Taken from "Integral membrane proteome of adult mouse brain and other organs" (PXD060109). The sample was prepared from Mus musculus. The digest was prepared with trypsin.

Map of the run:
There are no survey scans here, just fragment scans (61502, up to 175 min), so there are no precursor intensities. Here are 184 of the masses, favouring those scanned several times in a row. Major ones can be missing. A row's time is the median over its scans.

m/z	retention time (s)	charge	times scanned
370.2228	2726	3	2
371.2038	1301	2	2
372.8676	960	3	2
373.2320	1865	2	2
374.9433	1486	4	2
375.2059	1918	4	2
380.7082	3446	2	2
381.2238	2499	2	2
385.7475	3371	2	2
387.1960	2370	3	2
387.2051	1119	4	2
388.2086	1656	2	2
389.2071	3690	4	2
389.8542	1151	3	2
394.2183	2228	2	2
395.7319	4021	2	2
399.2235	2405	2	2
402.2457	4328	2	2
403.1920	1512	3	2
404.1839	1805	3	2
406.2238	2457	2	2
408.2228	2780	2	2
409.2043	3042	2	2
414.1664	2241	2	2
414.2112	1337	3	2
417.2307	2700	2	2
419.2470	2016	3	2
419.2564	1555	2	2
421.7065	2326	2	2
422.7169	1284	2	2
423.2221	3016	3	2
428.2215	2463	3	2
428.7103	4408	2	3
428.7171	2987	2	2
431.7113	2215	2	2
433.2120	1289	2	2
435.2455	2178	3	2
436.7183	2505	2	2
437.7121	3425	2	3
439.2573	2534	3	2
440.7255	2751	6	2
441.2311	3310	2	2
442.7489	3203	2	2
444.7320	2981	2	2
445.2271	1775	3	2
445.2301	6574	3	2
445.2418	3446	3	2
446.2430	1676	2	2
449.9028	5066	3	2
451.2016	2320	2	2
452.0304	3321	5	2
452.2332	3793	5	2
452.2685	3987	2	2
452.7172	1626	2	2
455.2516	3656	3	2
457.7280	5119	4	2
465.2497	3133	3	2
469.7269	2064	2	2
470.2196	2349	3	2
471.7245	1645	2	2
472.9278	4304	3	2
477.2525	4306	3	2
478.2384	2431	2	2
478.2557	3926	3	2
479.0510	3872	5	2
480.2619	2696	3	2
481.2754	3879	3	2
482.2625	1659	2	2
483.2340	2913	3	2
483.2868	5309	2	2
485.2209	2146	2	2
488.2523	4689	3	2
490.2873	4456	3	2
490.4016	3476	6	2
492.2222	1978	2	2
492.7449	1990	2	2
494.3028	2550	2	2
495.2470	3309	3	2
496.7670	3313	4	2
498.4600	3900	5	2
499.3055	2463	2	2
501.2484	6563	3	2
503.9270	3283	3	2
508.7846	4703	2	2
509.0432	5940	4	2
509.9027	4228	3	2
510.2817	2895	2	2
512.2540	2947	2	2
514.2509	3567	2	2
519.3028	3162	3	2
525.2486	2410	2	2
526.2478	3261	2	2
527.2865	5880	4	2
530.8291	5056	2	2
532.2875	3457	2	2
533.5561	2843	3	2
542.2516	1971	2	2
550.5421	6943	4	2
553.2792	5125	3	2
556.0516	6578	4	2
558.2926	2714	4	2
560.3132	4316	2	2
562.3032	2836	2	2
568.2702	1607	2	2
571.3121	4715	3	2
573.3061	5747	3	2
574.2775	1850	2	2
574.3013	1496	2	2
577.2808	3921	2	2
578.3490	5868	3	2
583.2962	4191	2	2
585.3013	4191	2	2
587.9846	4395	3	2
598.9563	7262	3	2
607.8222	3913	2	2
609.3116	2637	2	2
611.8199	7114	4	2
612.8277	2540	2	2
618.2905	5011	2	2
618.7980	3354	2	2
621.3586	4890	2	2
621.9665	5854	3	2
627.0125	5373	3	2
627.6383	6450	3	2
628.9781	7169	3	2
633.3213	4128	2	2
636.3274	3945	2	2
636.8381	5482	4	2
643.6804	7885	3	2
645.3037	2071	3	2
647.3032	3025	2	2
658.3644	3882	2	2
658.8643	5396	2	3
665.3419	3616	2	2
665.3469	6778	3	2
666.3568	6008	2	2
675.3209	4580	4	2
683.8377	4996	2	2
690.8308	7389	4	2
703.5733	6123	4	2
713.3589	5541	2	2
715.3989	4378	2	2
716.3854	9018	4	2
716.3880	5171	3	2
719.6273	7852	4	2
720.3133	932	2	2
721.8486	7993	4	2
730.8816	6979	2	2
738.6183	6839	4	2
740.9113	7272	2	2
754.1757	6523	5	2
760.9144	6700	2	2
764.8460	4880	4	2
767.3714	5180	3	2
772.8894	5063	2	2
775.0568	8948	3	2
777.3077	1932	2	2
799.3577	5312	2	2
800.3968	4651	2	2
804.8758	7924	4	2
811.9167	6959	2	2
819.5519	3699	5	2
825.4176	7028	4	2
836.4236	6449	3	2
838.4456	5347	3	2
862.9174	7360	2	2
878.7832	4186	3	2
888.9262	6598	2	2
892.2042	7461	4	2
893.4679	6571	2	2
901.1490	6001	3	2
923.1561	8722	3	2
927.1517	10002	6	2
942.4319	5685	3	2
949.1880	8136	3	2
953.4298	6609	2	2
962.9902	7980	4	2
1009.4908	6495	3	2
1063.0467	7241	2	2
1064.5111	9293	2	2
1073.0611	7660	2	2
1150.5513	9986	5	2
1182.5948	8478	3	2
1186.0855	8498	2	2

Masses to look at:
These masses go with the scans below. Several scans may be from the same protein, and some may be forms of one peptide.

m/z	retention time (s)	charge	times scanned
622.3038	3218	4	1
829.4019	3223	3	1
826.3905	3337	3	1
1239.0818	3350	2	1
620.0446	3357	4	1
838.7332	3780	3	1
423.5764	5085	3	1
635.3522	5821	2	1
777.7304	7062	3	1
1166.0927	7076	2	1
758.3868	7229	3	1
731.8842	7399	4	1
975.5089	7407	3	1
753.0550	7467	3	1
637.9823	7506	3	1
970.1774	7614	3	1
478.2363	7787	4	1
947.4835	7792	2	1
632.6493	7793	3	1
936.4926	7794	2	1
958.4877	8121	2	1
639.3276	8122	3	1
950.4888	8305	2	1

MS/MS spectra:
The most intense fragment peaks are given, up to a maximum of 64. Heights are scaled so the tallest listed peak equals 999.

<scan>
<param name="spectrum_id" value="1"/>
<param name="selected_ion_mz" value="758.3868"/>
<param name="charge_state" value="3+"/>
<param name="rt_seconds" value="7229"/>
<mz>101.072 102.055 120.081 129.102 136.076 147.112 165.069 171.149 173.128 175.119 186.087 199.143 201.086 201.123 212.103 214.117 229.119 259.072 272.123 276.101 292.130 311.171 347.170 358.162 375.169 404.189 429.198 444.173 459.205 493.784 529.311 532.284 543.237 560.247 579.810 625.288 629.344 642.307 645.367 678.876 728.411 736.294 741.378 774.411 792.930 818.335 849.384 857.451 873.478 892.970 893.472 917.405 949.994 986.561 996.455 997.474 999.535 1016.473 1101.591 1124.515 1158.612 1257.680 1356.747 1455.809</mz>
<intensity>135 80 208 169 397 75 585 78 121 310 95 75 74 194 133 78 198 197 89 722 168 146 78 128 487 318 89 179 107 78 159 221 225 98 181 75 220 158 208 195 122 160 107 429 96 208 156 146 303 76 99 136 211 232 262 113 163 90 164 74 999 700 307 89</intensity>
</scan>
Matched peaks: y1 at 175.12, y3 at 347.17, y4 at 404.19, y5 at 532.28, y6 at 645.37, y7 at 774.41, y8 at 873.48, y9 at 986.56, y9 2+ at 493.78, y10 at 1101.59, y11 at 1158.61, y11 2+ at 579.81, y12 at 1257.68, y12 2+ at 629.34, y13 at 1356.75, y13 2+ at 678.88, y14 at 1455.81, y14 2+ at 728.41, y15 2+ at 792.93, y16 2+ at 857.45, y17 2+ at 892.97, y18 2+ at 949.99, y19 2+ at 999.54, b2 at 276.10, b3 at 375.17, b5 at 560.25, b7 at 818.34, b8 at 917.41, b9 at 1016.47, b2-CH4SO at 212.10, b2-NH3 at 259.07, b3-CH4SO at 311.17, int VV-CO at 171.15, int NA at 186.09, int VV at 199.14, int AE at 201.09, int EV-CO at 201.12, int VN at 214.12, int EV at 229.12, int VGD at 272.12, int EEV at 358.16, int AEEV at 429.20, int NAEE at 444.17, imm Q at 101.07, imm E at 102.06, y17 2+ 13C at 893.47
Interpretation: M(ox)QVNAEEVVVGDLVEIKGGDR 99%
From: Sodium/potassium-transporting ATPase subunit alpha-3 (Atp1a3, Q6PIC6)

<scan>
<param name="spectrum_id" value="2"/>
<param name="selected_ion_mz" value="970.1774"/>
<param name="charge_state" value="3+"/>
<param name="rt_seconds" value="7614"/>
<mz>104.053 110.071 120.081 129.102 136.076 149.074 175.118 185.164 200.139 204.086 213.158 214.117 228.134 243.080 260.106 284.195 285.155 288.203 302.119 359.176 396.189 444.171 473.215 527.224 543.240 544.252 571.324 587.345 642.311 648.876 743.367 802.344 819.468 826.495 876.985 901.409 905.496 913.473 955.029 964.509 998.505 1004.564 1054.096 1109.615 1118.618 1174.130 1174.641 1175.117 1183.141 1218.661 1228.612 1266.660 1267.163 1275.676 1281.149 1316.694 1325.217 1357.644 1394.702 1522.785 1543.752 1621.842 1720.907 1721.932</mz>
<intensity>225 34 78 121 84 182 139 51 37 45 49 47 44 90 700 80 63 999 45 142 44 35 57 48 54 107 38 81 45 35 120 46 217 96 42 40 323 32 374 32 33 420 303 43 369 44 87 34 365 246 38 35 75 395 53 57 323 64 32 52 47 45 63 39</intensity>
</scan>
Matched peaks: y1 at 175.12, y2 at 288.20, y5 at 571.32, y7 at 826.50, y12 2+ at 648.88, y15 2+ at 819.47, y16 2+ at 876.99, y17 2+ at 905.50, y18 2+ at 955.03, y19 2+ at 1004.56, y20 2+ at 1054.10, y21 2+ at 1118.62, y22 2+ at 1183.14, y23 2+ at 1218.66, y24 2+ at 1275.68, y25 2+ at 1325.22, b2 at 260.11, b3 at 359.18, b4 at 473.22, b5 at 544.25, b7 at 802.34, b8 at 901.41, y21-H2O 2+ at 1109.62, y22-H2O 2+ at 1174.13, y22-NH3 2+ at 1174.64, y24-H2O 2+ at 1266.66, y24-NH3 2+ at 1267.16, y25-NH3 2+ at 1316.69, b2-NH3 at 243.08, b5-NH3 at 527.22, p-NH3 3+ at 964.51, int LV-CO at 185.16, int QV-CO at 200.14, int LV at 213.16, int VN at 214.12, int QV at 228.13, int VNA at 285.16, int NAEE at 444.17, imm M at 104.05
Interpretation: MQVNAEEVVVGDLVEIKGGDRVPADLR 99%
From: Sodium/potassium-transporting ATPase subunit alpha-3 (Atp1a3, Q6PIC6)

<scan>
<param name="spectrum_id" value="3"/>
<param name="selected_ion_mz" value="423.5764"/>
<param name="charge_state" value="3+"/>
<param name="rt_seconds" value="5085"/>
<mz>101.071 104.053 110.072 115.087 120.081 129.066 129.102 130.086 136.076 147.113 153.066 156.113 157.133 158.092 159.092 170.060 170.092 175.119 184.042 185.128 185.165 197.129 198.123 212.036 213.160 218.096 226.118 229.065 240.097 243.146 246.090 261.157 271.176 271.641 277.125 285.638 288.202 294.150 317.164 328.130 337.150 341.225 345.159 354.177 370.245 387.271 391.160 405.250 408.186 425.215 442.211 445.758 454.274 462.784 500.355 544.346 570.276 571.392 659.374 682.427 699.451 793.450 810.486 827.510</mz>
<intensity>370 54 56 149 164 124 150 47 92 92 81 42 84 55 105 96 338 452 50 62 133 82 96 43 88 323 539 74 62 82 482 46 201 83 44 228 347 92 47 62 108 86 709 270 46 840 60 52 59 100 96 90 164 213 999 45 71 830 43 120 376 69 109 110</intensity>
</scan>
Matched peaks: y1 at 175.12, y2 at 288.20, y3 at 387.27, y4 at 500.36, y5 at 571.39, y6 at 699.45, y7 at 827.51, y8 2+ at 462.78, b2 at 246.09, b3 at 345.16, b4 at 442.21, b5 at 570.28, y1-NH3 at 158.09, y2-NH3 at 271.18, y3-NH3 at 370.25, y6-NH3 at 682.43, y7-NH3 at 810.49, y8-NH3 2+ at 454.27, b2-NH3 at 229.07, b3-NH3 at 328.13, a2 at 218.10, a3 at 317.16, int AL-CO at 157.13, int AL at 185.13, int LV-CO at 185.17, int VP at 197.13, int PQ-CO at 198.12, int LV at 213.16, int PQ at 226.12, int PQQ at 354.18, int PQQA at 425.22, imm Q at 101.07, imm M at 104.05
Interpretation: NMVPQQALVIR 99%
From: Sodium/potassium-transporting ATPase subunit alpha-3 (Atp1a3, Q6PIC6) (or a close relative)

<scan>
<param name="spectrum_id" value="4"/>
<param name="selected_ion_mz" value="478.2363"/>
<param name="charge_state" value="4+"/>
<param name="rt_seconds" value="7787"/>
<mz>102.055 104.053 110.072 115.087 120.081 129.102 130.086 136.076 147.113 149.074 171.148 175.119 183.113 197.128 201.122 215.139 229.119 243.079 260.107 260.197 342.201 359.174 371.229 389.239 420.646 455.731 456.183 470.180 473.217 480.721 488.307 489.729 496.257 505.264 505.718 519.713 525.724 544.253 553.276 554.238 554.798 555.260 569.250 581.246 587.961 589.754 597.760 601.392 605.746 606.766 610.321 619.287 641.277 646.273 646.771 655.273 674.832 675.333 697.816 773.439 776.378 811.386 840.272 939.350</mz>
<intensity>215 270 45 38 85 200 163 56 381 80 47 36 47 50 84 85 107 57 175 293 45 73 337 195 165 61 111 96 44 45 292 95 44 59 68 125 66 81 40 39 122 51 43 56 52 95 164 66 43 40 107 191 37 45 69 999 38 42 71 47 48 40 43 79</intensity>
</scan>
Matched peaks: -
Interpretation: no confident match

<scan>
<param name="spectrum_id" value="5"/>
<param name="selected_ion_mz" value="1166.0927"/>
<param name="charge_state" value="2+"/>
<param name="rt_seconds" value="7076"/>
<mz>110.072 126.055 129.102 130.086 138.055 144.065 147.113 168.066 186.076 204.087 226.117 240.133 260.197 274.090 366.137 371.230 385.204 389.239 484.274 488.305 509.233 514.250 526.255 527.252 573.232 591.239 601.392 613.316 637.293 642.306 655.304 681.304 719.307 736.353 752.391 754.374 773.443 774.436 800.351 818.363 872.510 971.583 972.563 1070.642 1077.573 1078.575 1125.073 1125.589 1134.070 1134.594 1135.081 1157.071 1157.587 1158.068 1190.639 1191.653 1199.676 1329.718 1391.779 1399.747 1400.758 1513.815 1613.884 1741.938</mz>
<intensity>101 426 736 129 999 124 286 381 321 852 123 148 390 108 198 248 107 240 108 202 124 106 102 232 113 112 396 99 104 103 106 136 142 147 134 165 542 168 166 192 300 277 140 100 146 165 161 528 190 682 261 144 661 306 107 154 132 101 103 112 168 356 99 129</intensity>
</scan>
Matched peaks: y1 at 147.11, y2 at 260.20, y3 at 389.24, y4 at 488.31, y5 at 601.39, y7 at 773.44, y8 at 872.51, y9 at 971.58, y10 at 1070.64, y11 at 1199.68, y13 at 1399.75, y14 at 1513.82, b5 at 591.24, b6 at 719.31, b7 at 818.36, y1-H2O at 129.10, y1-NH3 at 130.09, y3-H2O at 371.23, b5-H2O at 573.23, b6-CH4SO at 655.30, b7-CH4SO at 754.37, b7-H2O at 800.35, p-H2O 2+ at 1157.07, p-NH3 2+ at 1157.59, y13 13C at 1400.76
Interpretation: EGEKM(ox)QVNAEEVVVGDLVEIK 99%
From: Sodium/potassium-transporting ATPase subunit alpha-3 (Atp1a3, Q6PIC6)

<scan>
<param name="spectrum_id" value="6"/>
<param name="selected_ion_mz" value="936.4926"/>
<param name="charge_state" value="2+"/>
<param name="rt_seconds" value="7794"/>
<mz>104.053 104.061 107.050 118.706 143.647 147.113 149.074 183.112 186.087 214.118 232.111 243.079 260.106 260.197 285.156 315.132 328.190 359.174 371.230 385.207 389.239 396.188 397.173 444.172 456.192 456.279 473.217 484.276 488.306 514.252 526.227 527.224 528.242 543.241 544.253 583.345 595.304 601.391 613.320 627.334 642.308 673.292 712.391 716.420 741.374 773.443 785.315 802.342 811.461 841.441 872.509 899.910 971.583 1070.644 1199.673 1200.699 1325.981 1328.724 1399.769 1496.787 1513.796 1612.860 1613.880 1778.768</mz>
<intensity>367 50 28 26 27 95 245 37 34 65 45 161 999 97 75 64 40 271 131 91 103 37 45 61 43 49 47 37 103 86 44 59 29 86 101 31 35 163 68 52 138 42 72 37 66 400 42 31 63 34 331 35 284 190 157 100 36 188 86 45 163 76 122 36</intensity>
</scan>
Against scan 2, this peptide measures about 1036.54 Da lighter. Shared peaks include that scan's b2, b3, b4, b5 and b7.
Matched peaks: y1 at 147.11, y2 at 260.20, y3 at 389.24, y4 at 488.31, y5 at 601.39, y6 at 716.42, y7 at 773.44, y8 at 872.51, y9 at 971.58, y10 at 1070.64, y11 at 1199.67, y12 at 1328.72, y13 at 1399.77, y14 at 1513.80, y15 at 1612.86, b2 at 260.11, b3 at 359.17, b4 at 473.22, b5 at 544.25, b6 at 673.29, b7 at 802.34, y3-H2O at 371.23, y14-NH3 at 1496.79, b2-NH3 at 243.08, b4-NH3 at 456.19, b5-NH3 at 527.22, b7-NH3 at 785.32, a2 at 232.11, int NA at 186.09, int VN at 214.12, int VNA at 285.16, int NAE at 315.13, int VGDL at 385.21, int NAEE at 444.17, imm M at 104.05
Interpretation: MQVNAEEVVVGDLVEIK 99%
From: Sodium/potassium-transporting ATPase subunit alpha-3 (Atp1a3, Q6PIC6)

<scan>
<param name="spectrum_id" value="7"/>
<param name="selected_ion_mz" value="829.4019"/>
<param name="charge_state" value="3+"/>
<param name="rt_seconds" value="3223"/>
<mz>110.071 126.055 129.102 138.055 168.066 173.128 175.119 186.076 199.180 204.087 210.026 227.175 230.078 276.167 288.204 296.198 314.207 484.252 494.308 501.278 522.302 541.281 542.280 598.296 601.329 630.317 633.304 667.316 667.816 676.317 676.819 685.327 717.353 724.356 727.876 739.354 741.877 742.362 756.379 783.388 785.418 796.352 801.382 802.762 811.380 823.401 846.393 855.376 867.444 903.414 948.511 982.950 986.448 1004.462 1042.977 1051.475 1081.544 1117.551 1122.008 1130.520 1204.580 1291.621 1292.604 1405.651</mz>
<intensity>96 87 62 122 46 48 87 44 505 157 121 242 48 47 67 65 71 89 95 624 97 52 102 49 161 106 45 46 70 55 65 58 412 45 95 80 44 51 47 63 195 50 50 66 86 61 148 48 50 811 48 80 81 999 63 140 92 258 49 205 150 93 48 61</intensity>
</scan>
Matched peaks: y1 at 175.12, y2 at 276.17, y4 at 501.28, y5 at 630.32, y6 at 717.35, y7 at 846.39, y8 at 903.41, y9 at 1004.46, y10 at 1117.55, y11 at 1204.58, y12 at 1291.62, y13 at 1405.65, y18 2+ at 982.95, y19 2+ at 1051.48, y21 2+ at 1130.52, b2 at 227.18, b3 at 314.21, b5 at 522.30, b7 at 739.35, b8 at 867.44, b10 at 1081.54, b10 2+ at 541.28, b11 2+ at 598.30, b13 2+ at 685.33, b14 2+ at 741.88, y4-NH3 at 484.25, y9-H2O at 986.45, y19-NH3 2+ at 1042.98, y21-NH3 2+ at 1122.01, b3-H2O at 296.20, b9-H2O at 948.51, b12-NH3 2+ at 633.30, b13-H2O 2+ at 676.32, b13-NH3 2+ at 676.82, b15-H2O 2+ at 783.39, a2 at 199.18, a5 at 494.31, p-H2O 3+ at 823.40, int DN at 230.08, imm H at 110.07
Interpretation: IISAHGC(cam)KVDNSSLTGESEPQTR 99%
From: Sodium/potassium-transporting ATPase subunit alpha-3 (Atp1a3, Q6PIC6)

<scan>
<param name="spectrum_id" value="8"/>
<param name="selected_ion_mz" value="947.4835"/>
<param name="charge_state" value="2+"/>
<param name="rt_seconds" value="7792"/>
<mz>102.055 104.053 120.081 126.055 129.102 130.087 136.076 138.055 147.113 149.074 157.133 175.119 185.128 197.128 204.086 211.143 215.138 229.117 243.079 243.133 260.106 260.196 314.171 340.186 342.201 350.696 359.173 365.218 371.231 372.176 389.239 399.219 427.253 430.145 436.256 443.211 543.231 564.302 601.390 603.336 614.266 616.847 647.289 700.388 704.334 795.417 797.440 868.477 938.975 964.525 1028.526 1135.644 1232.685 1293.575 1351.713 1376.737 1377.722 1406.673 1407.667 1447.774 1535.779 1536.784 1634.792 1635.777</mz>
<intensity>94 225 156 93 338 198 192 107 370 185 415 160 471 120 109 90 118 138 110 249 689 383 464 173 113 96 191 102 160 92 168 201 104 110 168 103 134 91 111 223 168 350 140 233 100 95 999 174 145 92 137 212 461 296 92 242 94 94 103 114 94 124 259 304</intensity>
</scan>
Matched peaks: y1 at 147.11, y2 at 260.20, y3 at 389.24, y5 at 601.39, y14 at 1535.78, b2 at 260.11, b3 at 359.17, b12 at 1293.58, y1-H2O at 129.10, y1-NH3 at 130.09, y3-H2O at 371.23, b2-NH3 at 243.08, p-NH3 2+ at 938.98, int LVE at 342.20, int EVVV at 427.25, imm E at 102.06, imm M at 104.05, y14 13C at 1536.78
Interpretation: MQVNAEEVVVGDLVEIK + a sodium ion in place of a proton (+21.982 Da) (site open) 40% or anything else 60%
From: Sodium/potassium-transporting ATPase subunit alpha-3 (Atp1a3, Q6PIC6), if the peptide is right

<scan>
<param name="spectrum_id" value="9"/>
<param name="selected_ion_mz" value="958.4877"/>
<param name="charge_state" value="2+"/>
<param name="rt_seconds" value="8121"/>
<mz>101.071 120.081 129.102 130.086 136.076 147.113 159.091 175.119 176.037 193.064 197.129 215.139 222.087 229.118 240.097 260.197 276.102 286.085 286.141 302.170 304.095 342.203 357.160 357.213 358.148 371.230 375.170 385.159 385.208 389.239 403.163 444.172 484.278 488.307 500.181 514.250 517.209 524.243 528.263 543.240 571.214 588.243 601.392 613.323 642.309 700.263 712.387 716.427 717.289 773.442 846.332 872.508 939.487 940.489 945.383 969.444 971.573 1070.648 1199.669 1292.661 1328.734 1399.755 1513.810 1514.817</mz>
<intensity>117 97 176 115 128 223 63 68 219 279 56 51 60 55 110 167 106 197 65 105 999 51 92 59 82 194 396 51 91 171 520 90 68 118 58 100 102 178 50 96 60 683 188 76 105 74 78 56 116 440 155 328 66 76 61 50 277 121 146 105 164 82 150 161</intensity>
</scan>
Relative to scan 6, the neutral mass is about 43.99 Da heavier. Recurring here: scan 6's y7, y8, y9, y10, y11, y12, y13 and y14. Shifted by that mass: that scan's b2 to 304.10, b3 to 403.16, b4 to 517.21, b5 to 588.24, b6 to 717.29.
Matched peaks: y1 at 147.11, y2 at 260.20, y3 at 389.24, y4 at 488.31, y5 at 601.39, y6 at 716.43, y7 at 773.44, y8 at 872.51, y9 at 971.57, y10 at 1070.65, y11 at 1199.67, y12 at 1328.73, y13 at 1399.76, y14 at 1513.81, b1 at 176.04, b2 at 304.10, b3 at 403.16, b4 at 517.21, b5 at 588.24, b6 at 717.29, b7 at 846.33, b8 at 945.38, y1-H2O at 129.10, y1-NH3 at 130.09, y3-H2O at 371.23, b2-CH4SO at 240.10, b2-H2O at 286.09, b3-H2O at 385.16, b4-NH3 at 500.18, b5-CH4SO at 524.24, b5-NH3 at 571.21, b6-NH3 at 700.26, a2 at 276.10, a3 at 375.17, int EV at 229.12, int GDL at 286.14, int LVE at 342.20, int VGDL at 385.21, int NAEE at 444.17, imm Q at 101.07, y14 13C at 1514.82
Interpretation: (fo)-M(ox)QVNAEEVVVGDLVEIK 90%
From: Sodium/potassium-transporting ATPase subunit alpha-3 (Atp1a3, Q6PIC6)

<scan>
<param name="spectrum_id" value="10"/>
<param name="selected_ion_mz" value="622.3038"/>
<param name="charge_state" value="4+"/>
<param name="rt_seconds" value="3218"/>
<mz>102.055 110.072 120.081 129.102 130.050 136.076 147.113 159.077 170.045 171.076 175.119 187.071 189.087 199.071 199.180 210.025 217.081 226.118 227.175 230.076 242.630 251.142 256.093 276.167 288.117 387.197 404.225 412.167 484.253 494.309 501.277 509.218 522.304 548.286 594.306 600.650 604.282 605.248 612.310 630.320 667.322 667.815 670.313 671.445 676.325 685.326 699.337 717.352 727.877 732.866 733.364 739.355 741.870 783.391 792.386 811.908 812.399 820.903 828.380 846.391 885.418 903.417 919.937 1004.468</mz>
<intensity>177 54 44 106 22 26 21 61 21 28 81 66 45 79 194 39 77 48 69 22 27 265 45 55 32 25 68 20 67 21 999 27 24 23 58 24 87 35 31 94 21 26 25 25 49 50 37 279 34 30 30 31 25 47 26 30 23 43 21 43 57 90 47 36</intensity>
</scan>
Same neutral mass as scan 7, at another charge and at about the same time. The peaks in common include that scan's y1, y2, y4, y5, y6, y7, y8 and y9.
Matched peaks: y1 at 175.12, y2 at 276.17, y3 at 404.23, y4 at 501.28, y4 2+ at 251.14, y5 at 630.32, y6 at 717.35, y7 at 846.39, y8 at 903.42, y9 at 1004.47, b2 at 227.18, b5 at 522.30, b7 at 739.36, b13 2+ at 685.33, b14 2+ at 741.87, b16 2+ at 820.90, b17 2+ at 885.42, y3-NH3 at 387.20, y4-NH3 at 484.25, y4-NH3 2+ at 242.63, y5-H2O at 612.31, y6-H2O at 699.34, y7-H2O at 828.38, b13-H2O 2+ at 676.33, b14-H2O 2+ at 732.87, b14-NH3 2+ at 733.36, b15-H2O 2+ at 783.39, b16-H2O 2+ at 811.91, b16-NH3 2+ at 812.40, b18-H2O 2+ at 919.94, a2 at 199.18, a5 at 494.31, int SA at 159.08, int GE at 187.07, int ES-CO at 189.09, int ES-H2O at 199.07, int ES at 217.08, int PQ at 226.12, int DN at 230.08, int TGE at 288.12, imm E at 102.06, imm H at 110.07
Interpretation: IISAHGC(cam)KVDNSSLTGESEPQTR 99%
From: Sodium/potassium-transporting ATPase subunit alpha-3 (Atp1a3, Q6PIC6)

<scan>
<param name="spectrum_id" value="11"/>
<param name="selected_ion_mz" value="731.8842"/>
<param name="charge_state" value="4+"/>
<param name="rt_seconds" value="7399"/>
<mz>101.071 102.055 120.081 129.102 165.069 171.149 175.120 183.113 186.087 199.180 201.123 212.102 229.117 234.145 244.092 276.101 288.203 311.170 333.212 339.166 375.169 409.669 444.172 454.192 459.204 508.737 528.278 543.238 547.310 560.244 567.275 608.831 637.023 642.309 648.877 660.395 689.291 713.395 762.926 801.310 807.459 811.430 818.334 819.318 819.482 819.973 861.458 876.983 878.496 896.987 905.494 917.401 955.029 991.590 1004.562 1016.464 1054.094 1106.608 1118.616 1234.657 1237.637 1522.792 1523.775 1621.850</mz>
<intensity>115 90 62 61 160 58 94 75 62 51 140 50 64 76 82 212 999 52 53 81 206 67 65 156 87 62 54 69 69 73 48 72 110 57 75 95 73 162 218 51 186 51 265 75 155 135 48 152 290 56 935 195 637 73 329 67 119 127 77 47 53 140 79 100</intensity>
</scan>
Relative to scan 2, this peptide measures about 16.00 Da heavier. Recurring here: scan 2's y2, y12 2+, y16 2+, y17 2+, y18 2+, y19 2+, y20 2+ and y21 2+. Moved by the same mass: scan 2's b2 to 276.10, b3 to 375.17, b5 to 560.24, b7 to 818.33, b8 to 917.40.
Matched peaks: y1 at 175.12, y2 at 288.20, y10 2+ at 528.28, y12 2+ at 648.88, y13 2+ at 713.40, y14 2+ at 762.93, y16 2+ at 876.98, y17 2+ at 905.49, y18 2+ at 955.03, y18 3+ at 637.02, y19 2+ at 1004.56, y20 2+ at 1054.09, y21 2+ at 1118.62, b2 at 276.10, b3 at 375.17, b5 at 560.24, b6 at 689.29, b7 at 818.33, b8 at 917.40, b9 at 1016.46, y17-NH3 2+ at 896.99, b2-CH4SO at 212.10, b3-CH4SO at 311.17, b7-NH3 at 801.31, int NA at 186.09, int EV-CO at 201.12, int EV at 229.12, int NAEE at 444.17, imm Q at 101.07, imm E at 102.06
Interpretation: M(ox)QVNAEEVVVGDLVEIKGGDRVPADLR 99%
From: Sodium/potassium-transporting ATPase subunit alpha-3 (Atp1a3, Q6PIC6)

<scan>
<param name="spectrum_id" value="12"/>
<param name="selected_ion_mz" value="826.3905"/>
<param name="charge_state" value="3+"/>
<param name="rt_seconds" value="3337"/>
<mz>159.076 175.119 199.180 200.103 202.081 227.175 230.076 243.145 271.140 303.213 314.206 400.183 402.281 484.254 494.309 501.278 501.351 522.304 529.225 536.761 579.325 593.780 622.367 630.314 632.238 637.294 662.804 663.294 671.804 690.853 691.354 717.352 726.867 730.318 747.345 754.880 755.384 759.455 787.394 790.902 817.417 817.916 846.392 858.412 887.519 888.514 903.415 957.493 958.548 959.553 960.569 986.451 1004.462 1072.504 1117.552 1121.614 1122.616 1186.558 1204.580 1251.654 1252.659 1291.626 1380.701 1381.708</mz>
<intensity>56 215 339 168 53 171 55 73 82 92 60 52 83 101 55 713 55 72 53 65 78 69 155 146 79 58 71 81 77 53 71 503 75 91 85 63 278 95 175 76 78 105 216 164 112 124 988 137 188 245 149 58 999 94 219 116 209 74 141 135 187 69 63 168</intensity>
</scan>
Against scan 7, this peptide measures about 9.03 Da lighter. Shared peaks include that scan's y5, y6, y7, y8, y9, y10, y11 and y12. Moved by the same mass, divided by the ion's charge: scan 7's b7 to 730.32, b8 to 858.41, b10 to 1072.50, b10 2+ to 536.76, b11 2+ to 593.78.
Matched peaks: y1 at 175.12, y4 at 501.28, y5 at 630.31, y6 at 717.35, y7 at 846.39, y8 at 903.42, y9 at 1004.46, y10 at 1117.55, y11 at 1204.58, y12 at 1291.63, b2 at 227.18, b3 at 314.21, b5 at 522.30, b6 at 579.33, b7 at 730.32, b8 at 858.41, b9 at 957.49, b10 at 1072.50, b10 2+ at 536.76, b11 at 1186.56, b11 2+ at 593.78, b12 2+ at 637.29, y4-NH3 at 484.25, y9-H2O at 986.45, b13-H2O 2+ at 671.80, a2 at 199.18, a5 at 494.31, int SA at 159.08, int NS at 202.08, int DN at 230.08
Interpretation: IISAHGC(triox)KVDNSSLTGESEPQTR 85% or anything else 15%
From: Sodium/potassium-transporting ATPase subunit alpha-3 (Atp1a3, Q6PIC6)

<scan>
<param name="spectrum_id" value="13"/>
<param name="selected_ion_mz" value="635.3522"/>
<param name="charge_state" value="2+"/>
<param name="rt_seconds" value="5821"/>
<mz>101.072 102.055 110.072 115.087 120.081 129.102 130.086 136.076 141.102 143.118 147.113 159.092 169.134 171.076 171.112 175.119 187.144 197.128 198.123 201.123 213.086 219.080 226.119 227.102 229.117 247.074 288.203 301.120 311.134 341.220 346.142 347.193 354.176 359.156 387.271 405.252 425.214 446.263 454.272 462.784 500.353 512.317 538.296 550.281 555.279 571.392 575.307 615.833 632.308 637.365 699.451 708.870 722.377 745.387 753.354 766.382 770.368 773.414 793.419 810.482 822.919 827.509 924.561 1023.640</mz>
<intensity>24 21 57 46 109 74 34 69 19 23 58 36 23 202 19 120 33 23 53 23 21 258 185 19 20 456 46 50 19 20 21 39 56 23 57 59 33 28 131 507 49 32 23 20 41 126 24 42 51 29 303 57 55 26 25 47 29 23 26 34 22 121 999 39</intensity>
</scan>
Compared with scan 3, the neutral mass is about 0.98 Da heavier. Shared peaks include that scan's y1, y2, y3, y4, y5, y6, y7 and y8 2+. Moved by the same mass: scan 3's b2 to 247.07, b3 to 346.14.
Matched peaks: y1 at 175.12, y2 at 288.20, y3 at 387.27, y4 at 500.35, y5 at 571.39, y6 at 699.45, y7 at 827.51, y8 at 924.56, y8 2+ at 462.78, y9 2+ at 512.32, b2 at 247.07, b3 at 346.14, y7-NH3 at 810.48, y8-NH3 2+ at 454.27, a2 at 219.08, int VP-CO at 169.13, int VP at 197.13, int PQ-CO at 198.12, int PQ at 226.12, int PQQ at 354.18, int PQQA at 425.21, int PQQAL at 538.30, int PQQALV at 637.37, imm Q at 101.07
Interpretation: N(deam)MVPQQALVIR 99%
From: Sodium/potassium-transporting ATPase subunit alpha-3 (Atp1a3, Q6PIC6) (or a close relative)

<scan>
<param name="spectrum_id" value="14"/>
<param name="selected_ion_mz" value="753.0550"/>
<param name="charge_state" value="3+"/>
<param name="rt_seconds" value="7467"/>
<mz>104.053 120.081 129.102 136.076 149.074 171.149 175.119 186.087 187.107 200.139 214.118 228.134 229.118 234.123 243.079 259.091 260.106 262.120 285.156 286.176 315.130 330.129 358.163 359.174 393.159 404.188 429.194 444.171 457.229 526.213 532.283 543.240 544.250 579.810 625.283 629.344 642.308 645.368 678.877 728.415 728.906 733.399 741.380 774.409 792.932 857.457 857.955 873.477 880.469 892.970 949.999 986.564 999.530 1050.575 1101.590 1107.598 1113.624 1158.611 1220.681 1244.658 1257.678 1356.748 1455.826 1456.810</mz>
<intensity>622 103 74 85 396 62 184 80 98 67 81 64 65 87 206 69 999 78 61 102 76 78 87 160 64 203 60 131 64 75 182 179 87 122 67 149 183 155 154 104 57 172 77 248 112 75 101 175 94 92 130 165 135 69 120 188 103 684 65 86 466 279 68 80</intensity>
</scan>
Relative to scan 1, this peptide measures about 16.00 Da lighter. Shared peaks include that scan's y13 2+, y14, y14 2+, y15 2+, y16 2+, y17 2+, y18 2+ and y19 2+. Moved by the same mass: that scan's b2 to 260.11, b3 to 359.17, b5 to 544.25.
Matched peaks: y1 at 175.12, y4 at 404.19, y5 at 532.28, y6 at 645.37, y7 at 774.41, y8 at 873.48, y9 at 986.56, y10 at 1101.59, y11 at 1158.61, y11 2+ at 579.81, y12 at 1257.68, y12 2+ at 629.34, y13 at 1356.75, y13 2+ at 678.88, y14 at 1455.83, y14 2+ at 728.42, y15 2+ at 792.93, y16 2+ at 857.46, y17 2+ at 892.97, y18 2+ at 950.00, y19 2+ at 999.53, b2 at 260.11, b3 at 359.17, b5 at 544.25, b2-NH3 at 243.08, int NA at 186.09, int QV-CO at 200.14, int VN at 214.12, int QV at 228.13, int EV at 229.12, int EE at 259.09, int VNA at 285.16, int NAE at 315.13, int AEE at 330.13, int EEV at 358.16, int NAEE at 444.17, int EEVV at 457.23, imm M at 104.05, y16 2+ 13C at 857.96
Interpretation: MQVNAEEVVVGDLVEIKGGDR 99%
From: Sodium/potassium-transporting ATPase subunit alpha-3 (Atp1a3, Q6PIC6)
Probable second peptide in the scan: SVVIGGLFPGIQYR, 2+, precursor 753.43. Ions: b2 at 187.11, b3 at 286.18, y6 at 733.40, y7 at 880.47, y9 at 1050.58, y10 at 1107.60, y11 at 1220.68

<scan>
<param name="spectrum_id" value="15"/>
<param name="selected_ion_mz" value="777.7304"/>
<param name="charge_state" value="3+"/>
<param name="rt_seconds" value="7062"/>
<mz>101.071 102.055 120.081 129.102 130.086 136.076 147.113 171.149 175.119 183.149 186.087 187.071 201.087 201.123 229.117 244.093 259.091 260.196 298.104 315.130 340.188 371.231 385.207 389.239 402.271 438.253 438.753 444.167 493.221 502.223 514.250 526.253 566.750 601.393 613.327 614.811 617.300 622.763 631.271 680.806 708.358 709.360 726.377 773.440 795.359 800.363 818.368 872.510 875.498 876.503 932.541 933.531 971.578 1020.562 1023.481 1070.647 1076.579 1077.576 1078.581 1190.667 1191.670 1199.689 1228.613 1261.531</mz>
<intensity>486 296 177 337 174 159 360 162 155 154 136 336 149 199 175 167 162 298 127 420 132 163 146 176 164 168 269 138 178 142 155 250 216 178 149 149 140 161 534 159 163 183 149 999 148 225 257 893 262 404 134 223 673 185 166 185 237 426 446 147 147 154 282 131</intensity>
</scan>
The same neutral mass as scan 5, in a different charge state and at about the same time. Shared peaks include that scan's y2, y3, y5, y7, y8, y9, y10 and y11.
Matched peaks: y1 at 147.11, y2 at 260.20, y3 at 389.24, y5 at 601.39, y7 at 773.44, y8 at 872.51, y9 at 971.58, y10 at 1070.65, y11 at 1199.69, b2 at 187.07, b7 at 818.37, b9 2+ at 502.22, b10 2+ at 566.75, b11 at 1261.53, b11 2+ at 631.27, b12 2+ at 680.81, y1-H2O at 129.10, y1-NH3 at 130.09, y3-H2O at 371.23, b3-H2O at 298.10, b7-H2O at 800.36, b9-H2O 2+ at 493.22, b11-NH3 2+ at 622.76, a1 at 102.06, int NA at 186.09, int AE at 201.09, int EV-CO at 201.12, int EV at 229.12, int EE at 259.09, int NAE at 315.13, int VGDL at 385.21, imm Q at 101.07
Interpretation: EGEKM(ox)QVNAEEVVVGDLVEIK 99%
From: Sodium/potassium-transporting ATPase subunit alpha-3 (Atp1a3, Q6PIC6)

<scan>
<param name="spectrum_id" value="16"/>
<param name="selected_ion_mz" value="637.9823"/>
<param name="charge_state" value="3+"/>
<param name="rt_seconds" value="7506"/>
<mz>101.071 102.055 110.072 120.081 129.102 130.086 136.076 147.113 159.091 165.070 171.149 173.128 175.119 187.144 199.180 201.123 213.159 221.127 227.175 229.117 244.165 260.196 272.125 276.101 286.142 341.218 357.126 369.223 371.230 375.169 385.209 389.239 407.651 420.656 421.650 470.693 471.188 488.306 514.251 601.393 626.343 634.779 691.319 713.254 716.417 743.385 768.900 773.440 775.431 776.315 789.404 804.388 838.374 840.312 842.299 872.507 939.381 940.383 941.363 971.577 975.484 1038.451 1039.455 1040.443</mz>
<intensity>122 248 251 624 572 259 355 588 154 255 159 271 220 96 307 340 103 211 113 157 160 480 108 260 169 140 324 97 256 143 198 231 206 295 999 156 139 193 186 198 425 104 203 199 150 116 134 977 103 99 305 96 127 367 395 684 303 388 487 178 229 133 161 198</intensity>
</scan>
Against scan 9, this peptide measures about 4.04 Da lighter. The peaks in common include that scan's y2, y3, y4, y5, y6, y7, y8 and y9. Moved by the same mass: scan 9's b6 to 713.25, b7 to 842.30, b8 to 941.36.
Matched peaks: y1 at 147.11, y2 at 260.20, y3 at 389.24, y4 at 488.31, y5 at 601.39, y6 at 716.42, y7 at 773.44, y8 at 872.51, y9 at 971.58, b2 at 276.10, b3 at 375.17, b6 at 713.25, b7 at 842.30, b8 at 941.36, b9 at 1040.44, y1-H2O at 129.10, y1-NH3 at 130.09, y3-H2O at 371.23, int VGD at 272.13, int GDL at 286.14, int VGDL at 385.21, imm Q at 101.07, imm E at 102.06
Interpretation: M(ox)QVNAEEVVVGDLVEIK with an aluminium ion in place of three protons (+23.958 Da); the site is not settled 90%
From: Sodium/potassium-transporting ATPase subunit alpha-3 (Atp1a3, Q6PIC6)

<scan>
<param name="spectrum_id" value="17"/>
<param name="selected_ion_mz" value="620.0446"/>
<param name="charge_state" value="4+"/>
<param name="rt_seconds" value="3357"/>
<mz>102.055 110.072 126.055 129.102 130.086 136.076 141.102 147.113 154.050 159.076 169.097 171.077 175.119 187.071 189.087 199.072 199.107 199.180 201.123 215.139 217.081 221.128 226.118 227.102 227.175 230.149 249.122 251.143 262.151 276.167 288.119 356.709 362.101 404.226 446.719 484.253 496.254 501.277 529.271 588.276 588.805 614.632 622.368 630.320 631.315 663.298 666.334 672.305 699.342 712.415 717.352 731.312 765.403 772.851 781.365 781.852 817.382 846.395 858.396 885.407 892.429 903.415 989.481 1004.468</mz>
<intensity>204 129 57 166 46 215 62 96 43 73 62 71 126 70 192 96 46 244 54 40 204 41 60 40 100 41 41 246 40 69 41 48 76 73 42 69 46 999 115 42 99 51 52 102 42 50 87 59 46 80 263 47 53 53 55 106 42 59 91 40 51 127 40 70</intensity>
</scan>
Matched peaks: y1 at 175.12, y2 at 276.17, y3 at 404.23, y4 at 501.28, y4 2+ at 251.14, y5 at 630.32, y6 at 717.35, y7 at 846.40, y8 at 903.42, y9 at 1004.47, b2 at 227.18, y4-NH3 at 484.25, y6-H2O at 699.34, y8-H2O at 885.41, b13-NH3 2+ at 672.31, a2 at 199.18, int SA at 159.08, int GE at 187.07, int ES-CO at 189.09, int ES-H2O at 199.07, int EP-CO at 199.11, int IS at 201.12, int LT at 215.14, int ES at 217.08, int PQ at 226.12, int EP at 227.10, int TGE at 288.12, imm E at 102.06, imm H at 110.07
Interpretation: IISAHGC(triox)KVDNSSLTGESEPQTR 30% or anything else 70%
From: Sodium/potassium-transporting ATPase subunit alpha-3 (Atp1a3, Q6PIC6), if the peptide is right

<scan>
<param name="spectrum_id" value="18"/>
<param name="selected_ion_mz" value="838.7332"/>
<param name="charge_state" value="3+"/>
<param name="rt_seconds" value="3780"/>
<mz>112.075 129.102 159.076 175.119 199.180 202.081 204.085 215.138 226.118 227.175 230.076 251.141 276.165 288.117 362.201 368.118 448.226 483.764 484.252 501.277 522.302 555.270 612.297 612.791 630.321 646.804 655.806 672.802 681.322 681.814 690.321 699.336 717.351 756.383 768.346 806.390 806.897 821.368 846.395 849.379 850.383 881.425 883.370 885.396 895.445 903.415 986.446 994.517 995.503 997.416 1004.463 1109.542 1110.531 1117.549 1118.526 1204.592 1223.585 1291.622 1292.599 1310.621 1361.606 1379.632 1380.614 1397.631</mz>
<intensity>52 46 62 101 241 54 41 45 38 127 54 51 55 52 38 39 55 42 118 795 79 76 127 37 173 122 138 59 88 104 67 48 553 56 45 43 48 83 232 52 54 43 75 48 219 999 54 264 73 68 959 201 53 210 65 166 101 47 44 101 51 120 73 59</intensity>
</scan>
Against scan 10, the neutral mass is about 27.99 Da heavier. The peaks in common include that scan's y2, y4, y4 2+, y5, y6, y7, y8 and y9. Shifted by that mass, divided by the ion's charge: scan 10's b13 2+ to 699.34.
Matched peaks: y1 at 175.12, y2 at 276.17, y4 at 501.28, y4 2+ at 251.14, y5 at 630.32, y6 at 717.35, y7 at 846.40, y8 at 903.42, y9 at 1004.46, y10 at 1117.55, y11 at 1204.59, y12 at 1291.62, b2 at 227.18, b5 at 522.30, b8 at 895.45, b8 2+ at 448.23, b9 at 994.52, b10 at 1109.54, b10 2+ at 555.27, b11 at 1223.59, b11 2+ at 612.30, b12 at 1310.62, b12 2+ at 655.81, b13 at 1397.63, b13 2+ at 699.34, b15 2+ at 806.39, y4-NH3 at 484.25, y8-H2O at 885.40, y9-H2O at 986.45, b12-H2O at 1292.60, b12-H2O 2+ at 646.80, b13-H2O at 1379.63, b13-NH3 at 1380.61, b13-H2O 2+ at 690.32, a2 at 199.18, int SA at 159.08, int NS at 202.08, int LT at 215.14, int PQ at 226.12, int DN at 230.08, int TGE at 288.12, b15 2+ 13C at 806.90
Interpretation: IISAHGC(cam)K(fo)VDNSSLTGESEPQTR 90%
From: Sodium/potassium-transporting ATPase subunit alpha-3 (Atp1a3, Q6PIC6)

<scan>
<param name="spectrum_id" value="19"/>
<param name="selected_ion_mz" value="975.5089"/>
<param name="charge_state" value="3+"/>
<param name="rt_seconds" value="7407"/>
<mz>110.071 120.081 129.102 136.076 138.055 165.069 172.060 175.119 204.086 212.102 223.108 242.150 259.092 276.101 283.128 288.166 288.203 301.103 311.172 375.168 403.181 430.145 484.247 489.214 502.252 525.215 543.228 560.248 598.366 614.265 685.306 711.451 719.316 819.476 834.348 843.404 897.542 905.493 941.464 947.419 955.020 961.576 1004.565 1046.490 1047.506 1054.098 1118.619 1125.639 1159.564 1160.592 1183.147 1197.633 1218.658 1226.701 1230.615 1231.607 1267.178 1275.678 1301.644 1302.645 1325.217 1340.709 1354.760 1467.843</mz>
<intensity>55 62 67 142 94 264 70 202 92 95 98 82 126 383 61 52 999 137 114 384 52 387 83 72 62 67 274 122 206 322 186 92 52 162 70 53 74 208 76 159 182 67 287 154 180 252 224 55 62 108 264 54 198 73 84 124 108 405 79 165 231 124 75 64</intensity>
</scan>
Same neutral mass as scan 11, at another charge and at about the same time. Recurring here: that scan's b5, y1, y2, y17 2+, y18 2+, y19 2+, y20 2+ and y21 2+.
Matched peaks: y1 at 175.12, y2 at 288.20, y15 2+ at 819.48, y17 2+ at 905.49, y18 2+ at 955.02, y19 2+ at 1004.57, y20 2+ at 1054.10, y21 2+ at 1118.62, y22 2+ at 1183.15, y23 2+ at 1218.66, y24 2+ at 1275.68, y25 2+ at 1325.22, b2 at 276.10, b3 at 375.17, b4 at 489.21, b5 at 560.25, y24-NH3 2+ at 1267.18, b2-CH4SO at 212.10, b3-CH4SO at 311.17, b5-NH3 at 543.23, int EE at 259.09
Interpretation: M(ox)QVNAEEVVVGDLVEIKGGDRVPADLR 90%
From: Sodium/potassium-transporting ATPase subunit alpha-3 (Atp1a3, Q6PIC6)

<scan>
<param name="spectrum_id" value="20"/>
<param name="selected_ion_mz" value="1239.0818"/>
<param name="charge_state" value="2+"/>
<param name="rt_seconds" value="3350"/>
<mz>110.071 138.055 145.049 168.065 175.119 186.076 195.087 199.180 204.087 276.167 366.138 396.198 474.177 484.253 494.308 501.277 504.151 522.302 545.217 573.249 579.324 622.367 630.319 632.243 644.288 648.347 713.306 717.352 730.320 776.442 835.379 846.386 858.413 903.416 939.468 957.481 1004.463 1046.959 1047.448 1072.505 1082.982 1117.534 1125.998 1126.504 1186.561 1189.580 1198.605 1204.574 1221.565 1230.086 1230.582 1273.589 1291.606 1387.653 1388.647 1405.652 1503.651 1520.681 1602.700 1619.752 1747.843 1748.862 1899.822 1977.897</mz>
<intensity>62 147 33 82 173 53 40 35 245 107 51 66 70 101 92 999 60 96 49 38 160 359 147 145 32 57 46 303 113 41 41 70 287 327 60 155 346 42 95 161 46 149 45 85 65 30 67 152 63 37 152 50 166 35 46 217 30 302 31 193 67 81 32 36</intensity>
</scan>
The same neutral mass as scan 12, at another charge and at about the same time. The peaks in common include scan 12's y4, y5, y6, y7, y8, y9, y11 and y12.
Matched peaks: y1 at 175.12, y2 at 276.17, y4 at 501.28, y5 at 630.32, y6 at 717.35, y7 at 846.39, y8 at 903.42, y9 at 1004.46, y11 at 1204.57, y12 at 1291.61, y13 at 1405.65, y14 at 1520.68, y15 at 1619.75, y16 at 1747.84, y19 2+ at 1046.96, y21 2+ at 1126.00, b5 at 522.30, b6 at 579.32, b7 at 730.32, b8 at 858.41, b9 at 957.48, b10 at 1072.51, b11 at 1186.56, b12 at 1273.59, y4-NH3 at 484.25, y13-H2O at 1387.65, y14-NH3 at 1503.65, b9-H2O at 939.47, a2 at 199.18, a5 at 494.31, p-H2O 2+ at 1230.09, int HG at 195.09, int HGC(triox)K at 474.18, imm H at 110.07, y21 2+ 13C at 1126.50, y13-H2O 13C at 1388.65
Interpretation: IISAHGC(triox)KVDNSSLTGESEPQTR 90%
From: Sodium/potassium-transporting ATPase subunit alpha-3 (Atp1a3, Q6PIC6)

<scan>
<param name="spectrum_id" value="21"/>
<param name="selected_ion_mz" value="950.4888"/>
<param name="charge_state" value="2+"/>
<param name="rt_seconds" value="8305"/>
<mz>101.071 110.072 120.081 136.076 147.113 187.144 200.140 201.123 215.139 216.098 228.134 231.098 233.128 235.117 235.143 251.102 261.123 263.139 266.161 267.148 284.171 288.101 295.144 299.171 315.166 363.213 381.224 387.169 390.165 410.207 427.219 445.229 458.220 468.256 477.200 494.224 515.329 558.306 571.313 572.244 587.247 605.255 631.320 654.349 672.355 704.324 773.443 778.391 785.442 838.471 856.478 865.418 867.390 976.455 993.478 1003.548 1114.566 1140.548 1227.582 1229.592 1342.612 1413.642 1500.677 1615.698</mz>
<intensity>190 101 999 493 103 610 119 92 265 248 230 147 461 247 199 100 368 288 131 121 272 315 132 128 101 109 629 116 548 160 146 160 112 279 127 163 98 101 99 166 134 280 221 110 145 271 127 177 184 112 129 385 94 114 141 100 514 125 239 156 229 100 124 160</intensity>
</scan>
Matched peaks: -
Interpretation: unknown

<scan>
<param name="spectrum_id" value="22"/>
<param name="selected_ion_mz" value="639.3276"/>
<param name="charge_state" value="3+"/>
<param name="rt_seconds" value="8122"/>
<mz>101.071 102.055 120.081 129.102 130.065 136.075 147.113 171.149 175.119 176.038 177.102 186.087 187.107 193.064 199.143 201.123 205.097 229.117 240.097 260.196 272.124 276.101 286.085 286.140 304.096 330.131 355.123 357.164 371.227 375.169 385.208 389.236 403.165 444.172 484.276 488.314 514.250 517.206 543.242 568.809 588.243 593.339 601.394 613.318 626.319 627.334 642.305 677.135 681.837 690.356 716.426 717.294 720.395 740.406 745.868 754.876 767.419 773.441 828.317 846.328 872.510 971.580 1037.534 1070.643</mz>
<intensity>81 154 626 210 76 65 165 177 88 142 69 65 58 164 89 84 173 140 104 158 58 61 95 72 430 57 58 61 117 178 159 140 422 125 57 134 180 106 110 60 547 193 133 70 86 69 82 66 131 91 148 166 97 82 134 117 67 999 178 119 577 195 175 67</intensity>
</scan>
Same neutral mass as scan 9, in a different charge state and at about the same time. Shared peaks include scan 9's y3, y4, y5, y6, y7, y8, y9 and y10.
Matched peaks: y1 at 147.11, y2 at 260.20, y3 at 389.24, y4 at 488.31, y5 at 601.39, y6 at 716.43, y7 at 773.44, y8 at 872.51, y9 at 971.58, y10 at 1070.64, b1 at 176.04, b2 at 304.10, b3 at 403.17, b4 at 517.21, b5 at 588.24, b6 at 717.29, b7 at 846.33, y1-H2O at 129.10, y3-H2O at 371.23, b2-CH4SO at 240.10, b2-H2O at 286.09, b7-H2O at 828.32, a2 at 276.10, a3 at 375.17, int VV-CO at 171.15, int NA at 186.09, int VV at 199.14, int EV-CO at 201.12, int EV at 229.12, int VGD at 272.12, int GDL at 286.14, int AEE at 330.13, int VGDL at 385.21, int NAEE at 444.17, imm Q at 101.07, imm E at 102.06
Interpretation: (fo)-M(ox)QVNAEEVVVGDLVEIK 90%
From: Sodium/potassium-transporting ATPase subunit alpha-3 (Atp1a3, Q6PIC6)

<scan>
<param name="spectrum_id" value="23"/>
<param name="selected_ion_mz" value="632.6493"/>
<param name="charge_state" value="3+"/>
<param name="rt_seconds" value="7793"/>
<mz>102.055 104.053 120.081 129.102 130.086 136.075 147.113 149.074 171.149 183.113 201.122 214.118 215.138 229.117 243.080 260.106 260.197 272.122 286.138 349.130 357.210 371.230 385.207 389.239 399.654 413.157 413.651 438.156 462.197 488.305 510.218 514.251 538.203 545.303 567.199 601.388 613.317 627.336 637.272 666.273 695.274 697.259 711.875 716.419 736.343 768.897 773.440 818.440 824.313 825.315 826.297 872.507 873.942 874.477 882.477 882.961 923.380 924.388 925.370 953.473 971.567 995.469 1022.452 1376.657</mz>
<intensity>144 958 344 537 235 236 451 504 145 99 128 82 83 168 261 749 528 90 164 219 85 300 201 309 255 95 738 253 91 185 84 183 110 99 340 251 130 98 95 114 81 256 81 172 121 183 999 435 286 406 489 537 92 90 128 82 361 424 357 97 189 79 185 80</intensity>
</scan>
Compared with scan 16, the neutral mass is about 16.00 Da lighter. The peaks in common include that scan's y2, y3, y4, y5, y6, y7, y8 and y9. Moved by the same mass: scan 16's b2 to 260.11, b6 to 697.26, b7 to 826.30, b8 to 925.37.
Matched peaks: y1 at 147.11, y2 at 260.20, y3 at 389.24, y4 at 488.31, y5 at 601.39, y6 at 716.42, y7 at 773.44, y8 at 872.51, y9 at 971.57, b2 at 260.11, b6 at 697.26, b7 at 826.30, b8 at 925.37, y1-H2O at 129.10, y1-NH3 at 130.09, y3-H2O at 371.23, y16-H2O 2+ at 873.94, b2-NH3 at 243.08, int EV-CO at 201.12, int VN at 214.12, int EV at 229.12, int VGD at 272.12, int GDL at 286.14, int VGDL at 385.21, int VNAE(al) at 438.16, imm E at 102.06, imm M at 104.05
Interpretation: MQVNAEEVVVGDLVEIK + an aluminium ion in place of three protons (+23.958 Da) (site open) 90%
From: Sodium/potassium-transporting ATPase subunit alpha-3 (Atp1a3, Q6PIC6)

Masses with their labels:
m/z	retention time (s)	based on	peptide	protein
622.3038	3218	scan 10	IISAHGC(cam)KVDNSSLTGESEPQTR	Atp1a3
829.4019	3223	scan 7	IISAHGC(cam)KVDNSSLTGESEPQTR	Atp1a3
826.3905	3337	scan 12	IISAHGC(triox)KVDNSSLTGESEPQTR	Atp1a3
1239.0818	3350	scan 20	IISAHGC(triox)KVDNSSLTGESEPQTR	Atp1a3
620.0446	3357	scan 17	IISAHGC(triox)KVDNSSLTGESEPQTR (only a guess)	Atp1a3, if the peptide is right
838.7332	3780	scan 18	IISAHGC(cam)K(fo)VDNSSLTGESEPQTR	Atp1a3
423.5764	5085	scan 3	NMVPQQALVIR	Atp1a3 (or a close relative)
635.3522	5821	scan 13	N(deam)MVPQQALVIR	Atp1a3 (or a close relative)
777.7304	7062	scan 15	EGEKM(ox)QVNAEEVVVGDLVEIK	Atp1a3
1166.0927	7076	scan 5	EGEKM(ox)QVNAEEVVVGDLVEIK	Atp1a3
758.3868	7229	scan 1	M(ox)QVNAEEVVVGDLVEIKGGDR	Atp1a3
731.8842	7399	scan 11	M(ox)QVNAEEVVVGDLVEIKGGDRVPADLR	Atp1a3
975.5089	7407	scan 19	M(ox)QVNAEEVVVGDLVEIKGGDRVPADLR	Atp1a3
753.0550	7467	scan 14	MQVNAEEVVVGDLVEIKGGDR	Atp1a3
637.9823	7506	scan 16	M(ox)QVNAEEVVVGDLVEIK plus an aluminium ion in place of three protons (+23.958 Da), site not determined	Atp1a3
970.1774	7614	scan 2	MQVNAEEVVVGDLVEIKGGDRVPADLR	Atp1a3
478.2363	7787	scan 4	no label	-
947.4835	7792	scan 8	MQVNAEEVVVGDLVEIK with a sodium ion in place of a proton (+21.982 Da); the site is not settled (only a guess)	Atp1a3, if the peptide is right
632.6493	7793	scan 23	MQVNAEEVVVGDLVEIK with an aluminium ion in place of three protons (+23.958 Da) (unlocalised)	Atp1a3
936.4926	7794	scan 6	MQVNAEEVVVGDLVEIK	Atp1a3
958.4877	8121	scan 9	(fo)-M(ox)QVNAEEVVVGDLVEIK	Atp1a3
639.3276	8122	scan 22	(fo)-M(ox)QVNAEEVVVGDLVEIK	Atp1a3
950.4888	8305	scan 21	no label	-

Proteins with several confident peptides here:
- Scans 1, 2, 3, 5, 6, 7, 9, 10, 11, 12, 13, 14, 15, 16, 18, 19, 20, 22 and 23: 6 peptides of Sodium/potassium-transporting ATPase subunit alpha-3 (Atp1a3, Q6PIC6). These scans cover residues 153-217 of its 1013 residues. 1 of the peptides could also come from a close relative. Scans 8 and 17 may belong here too.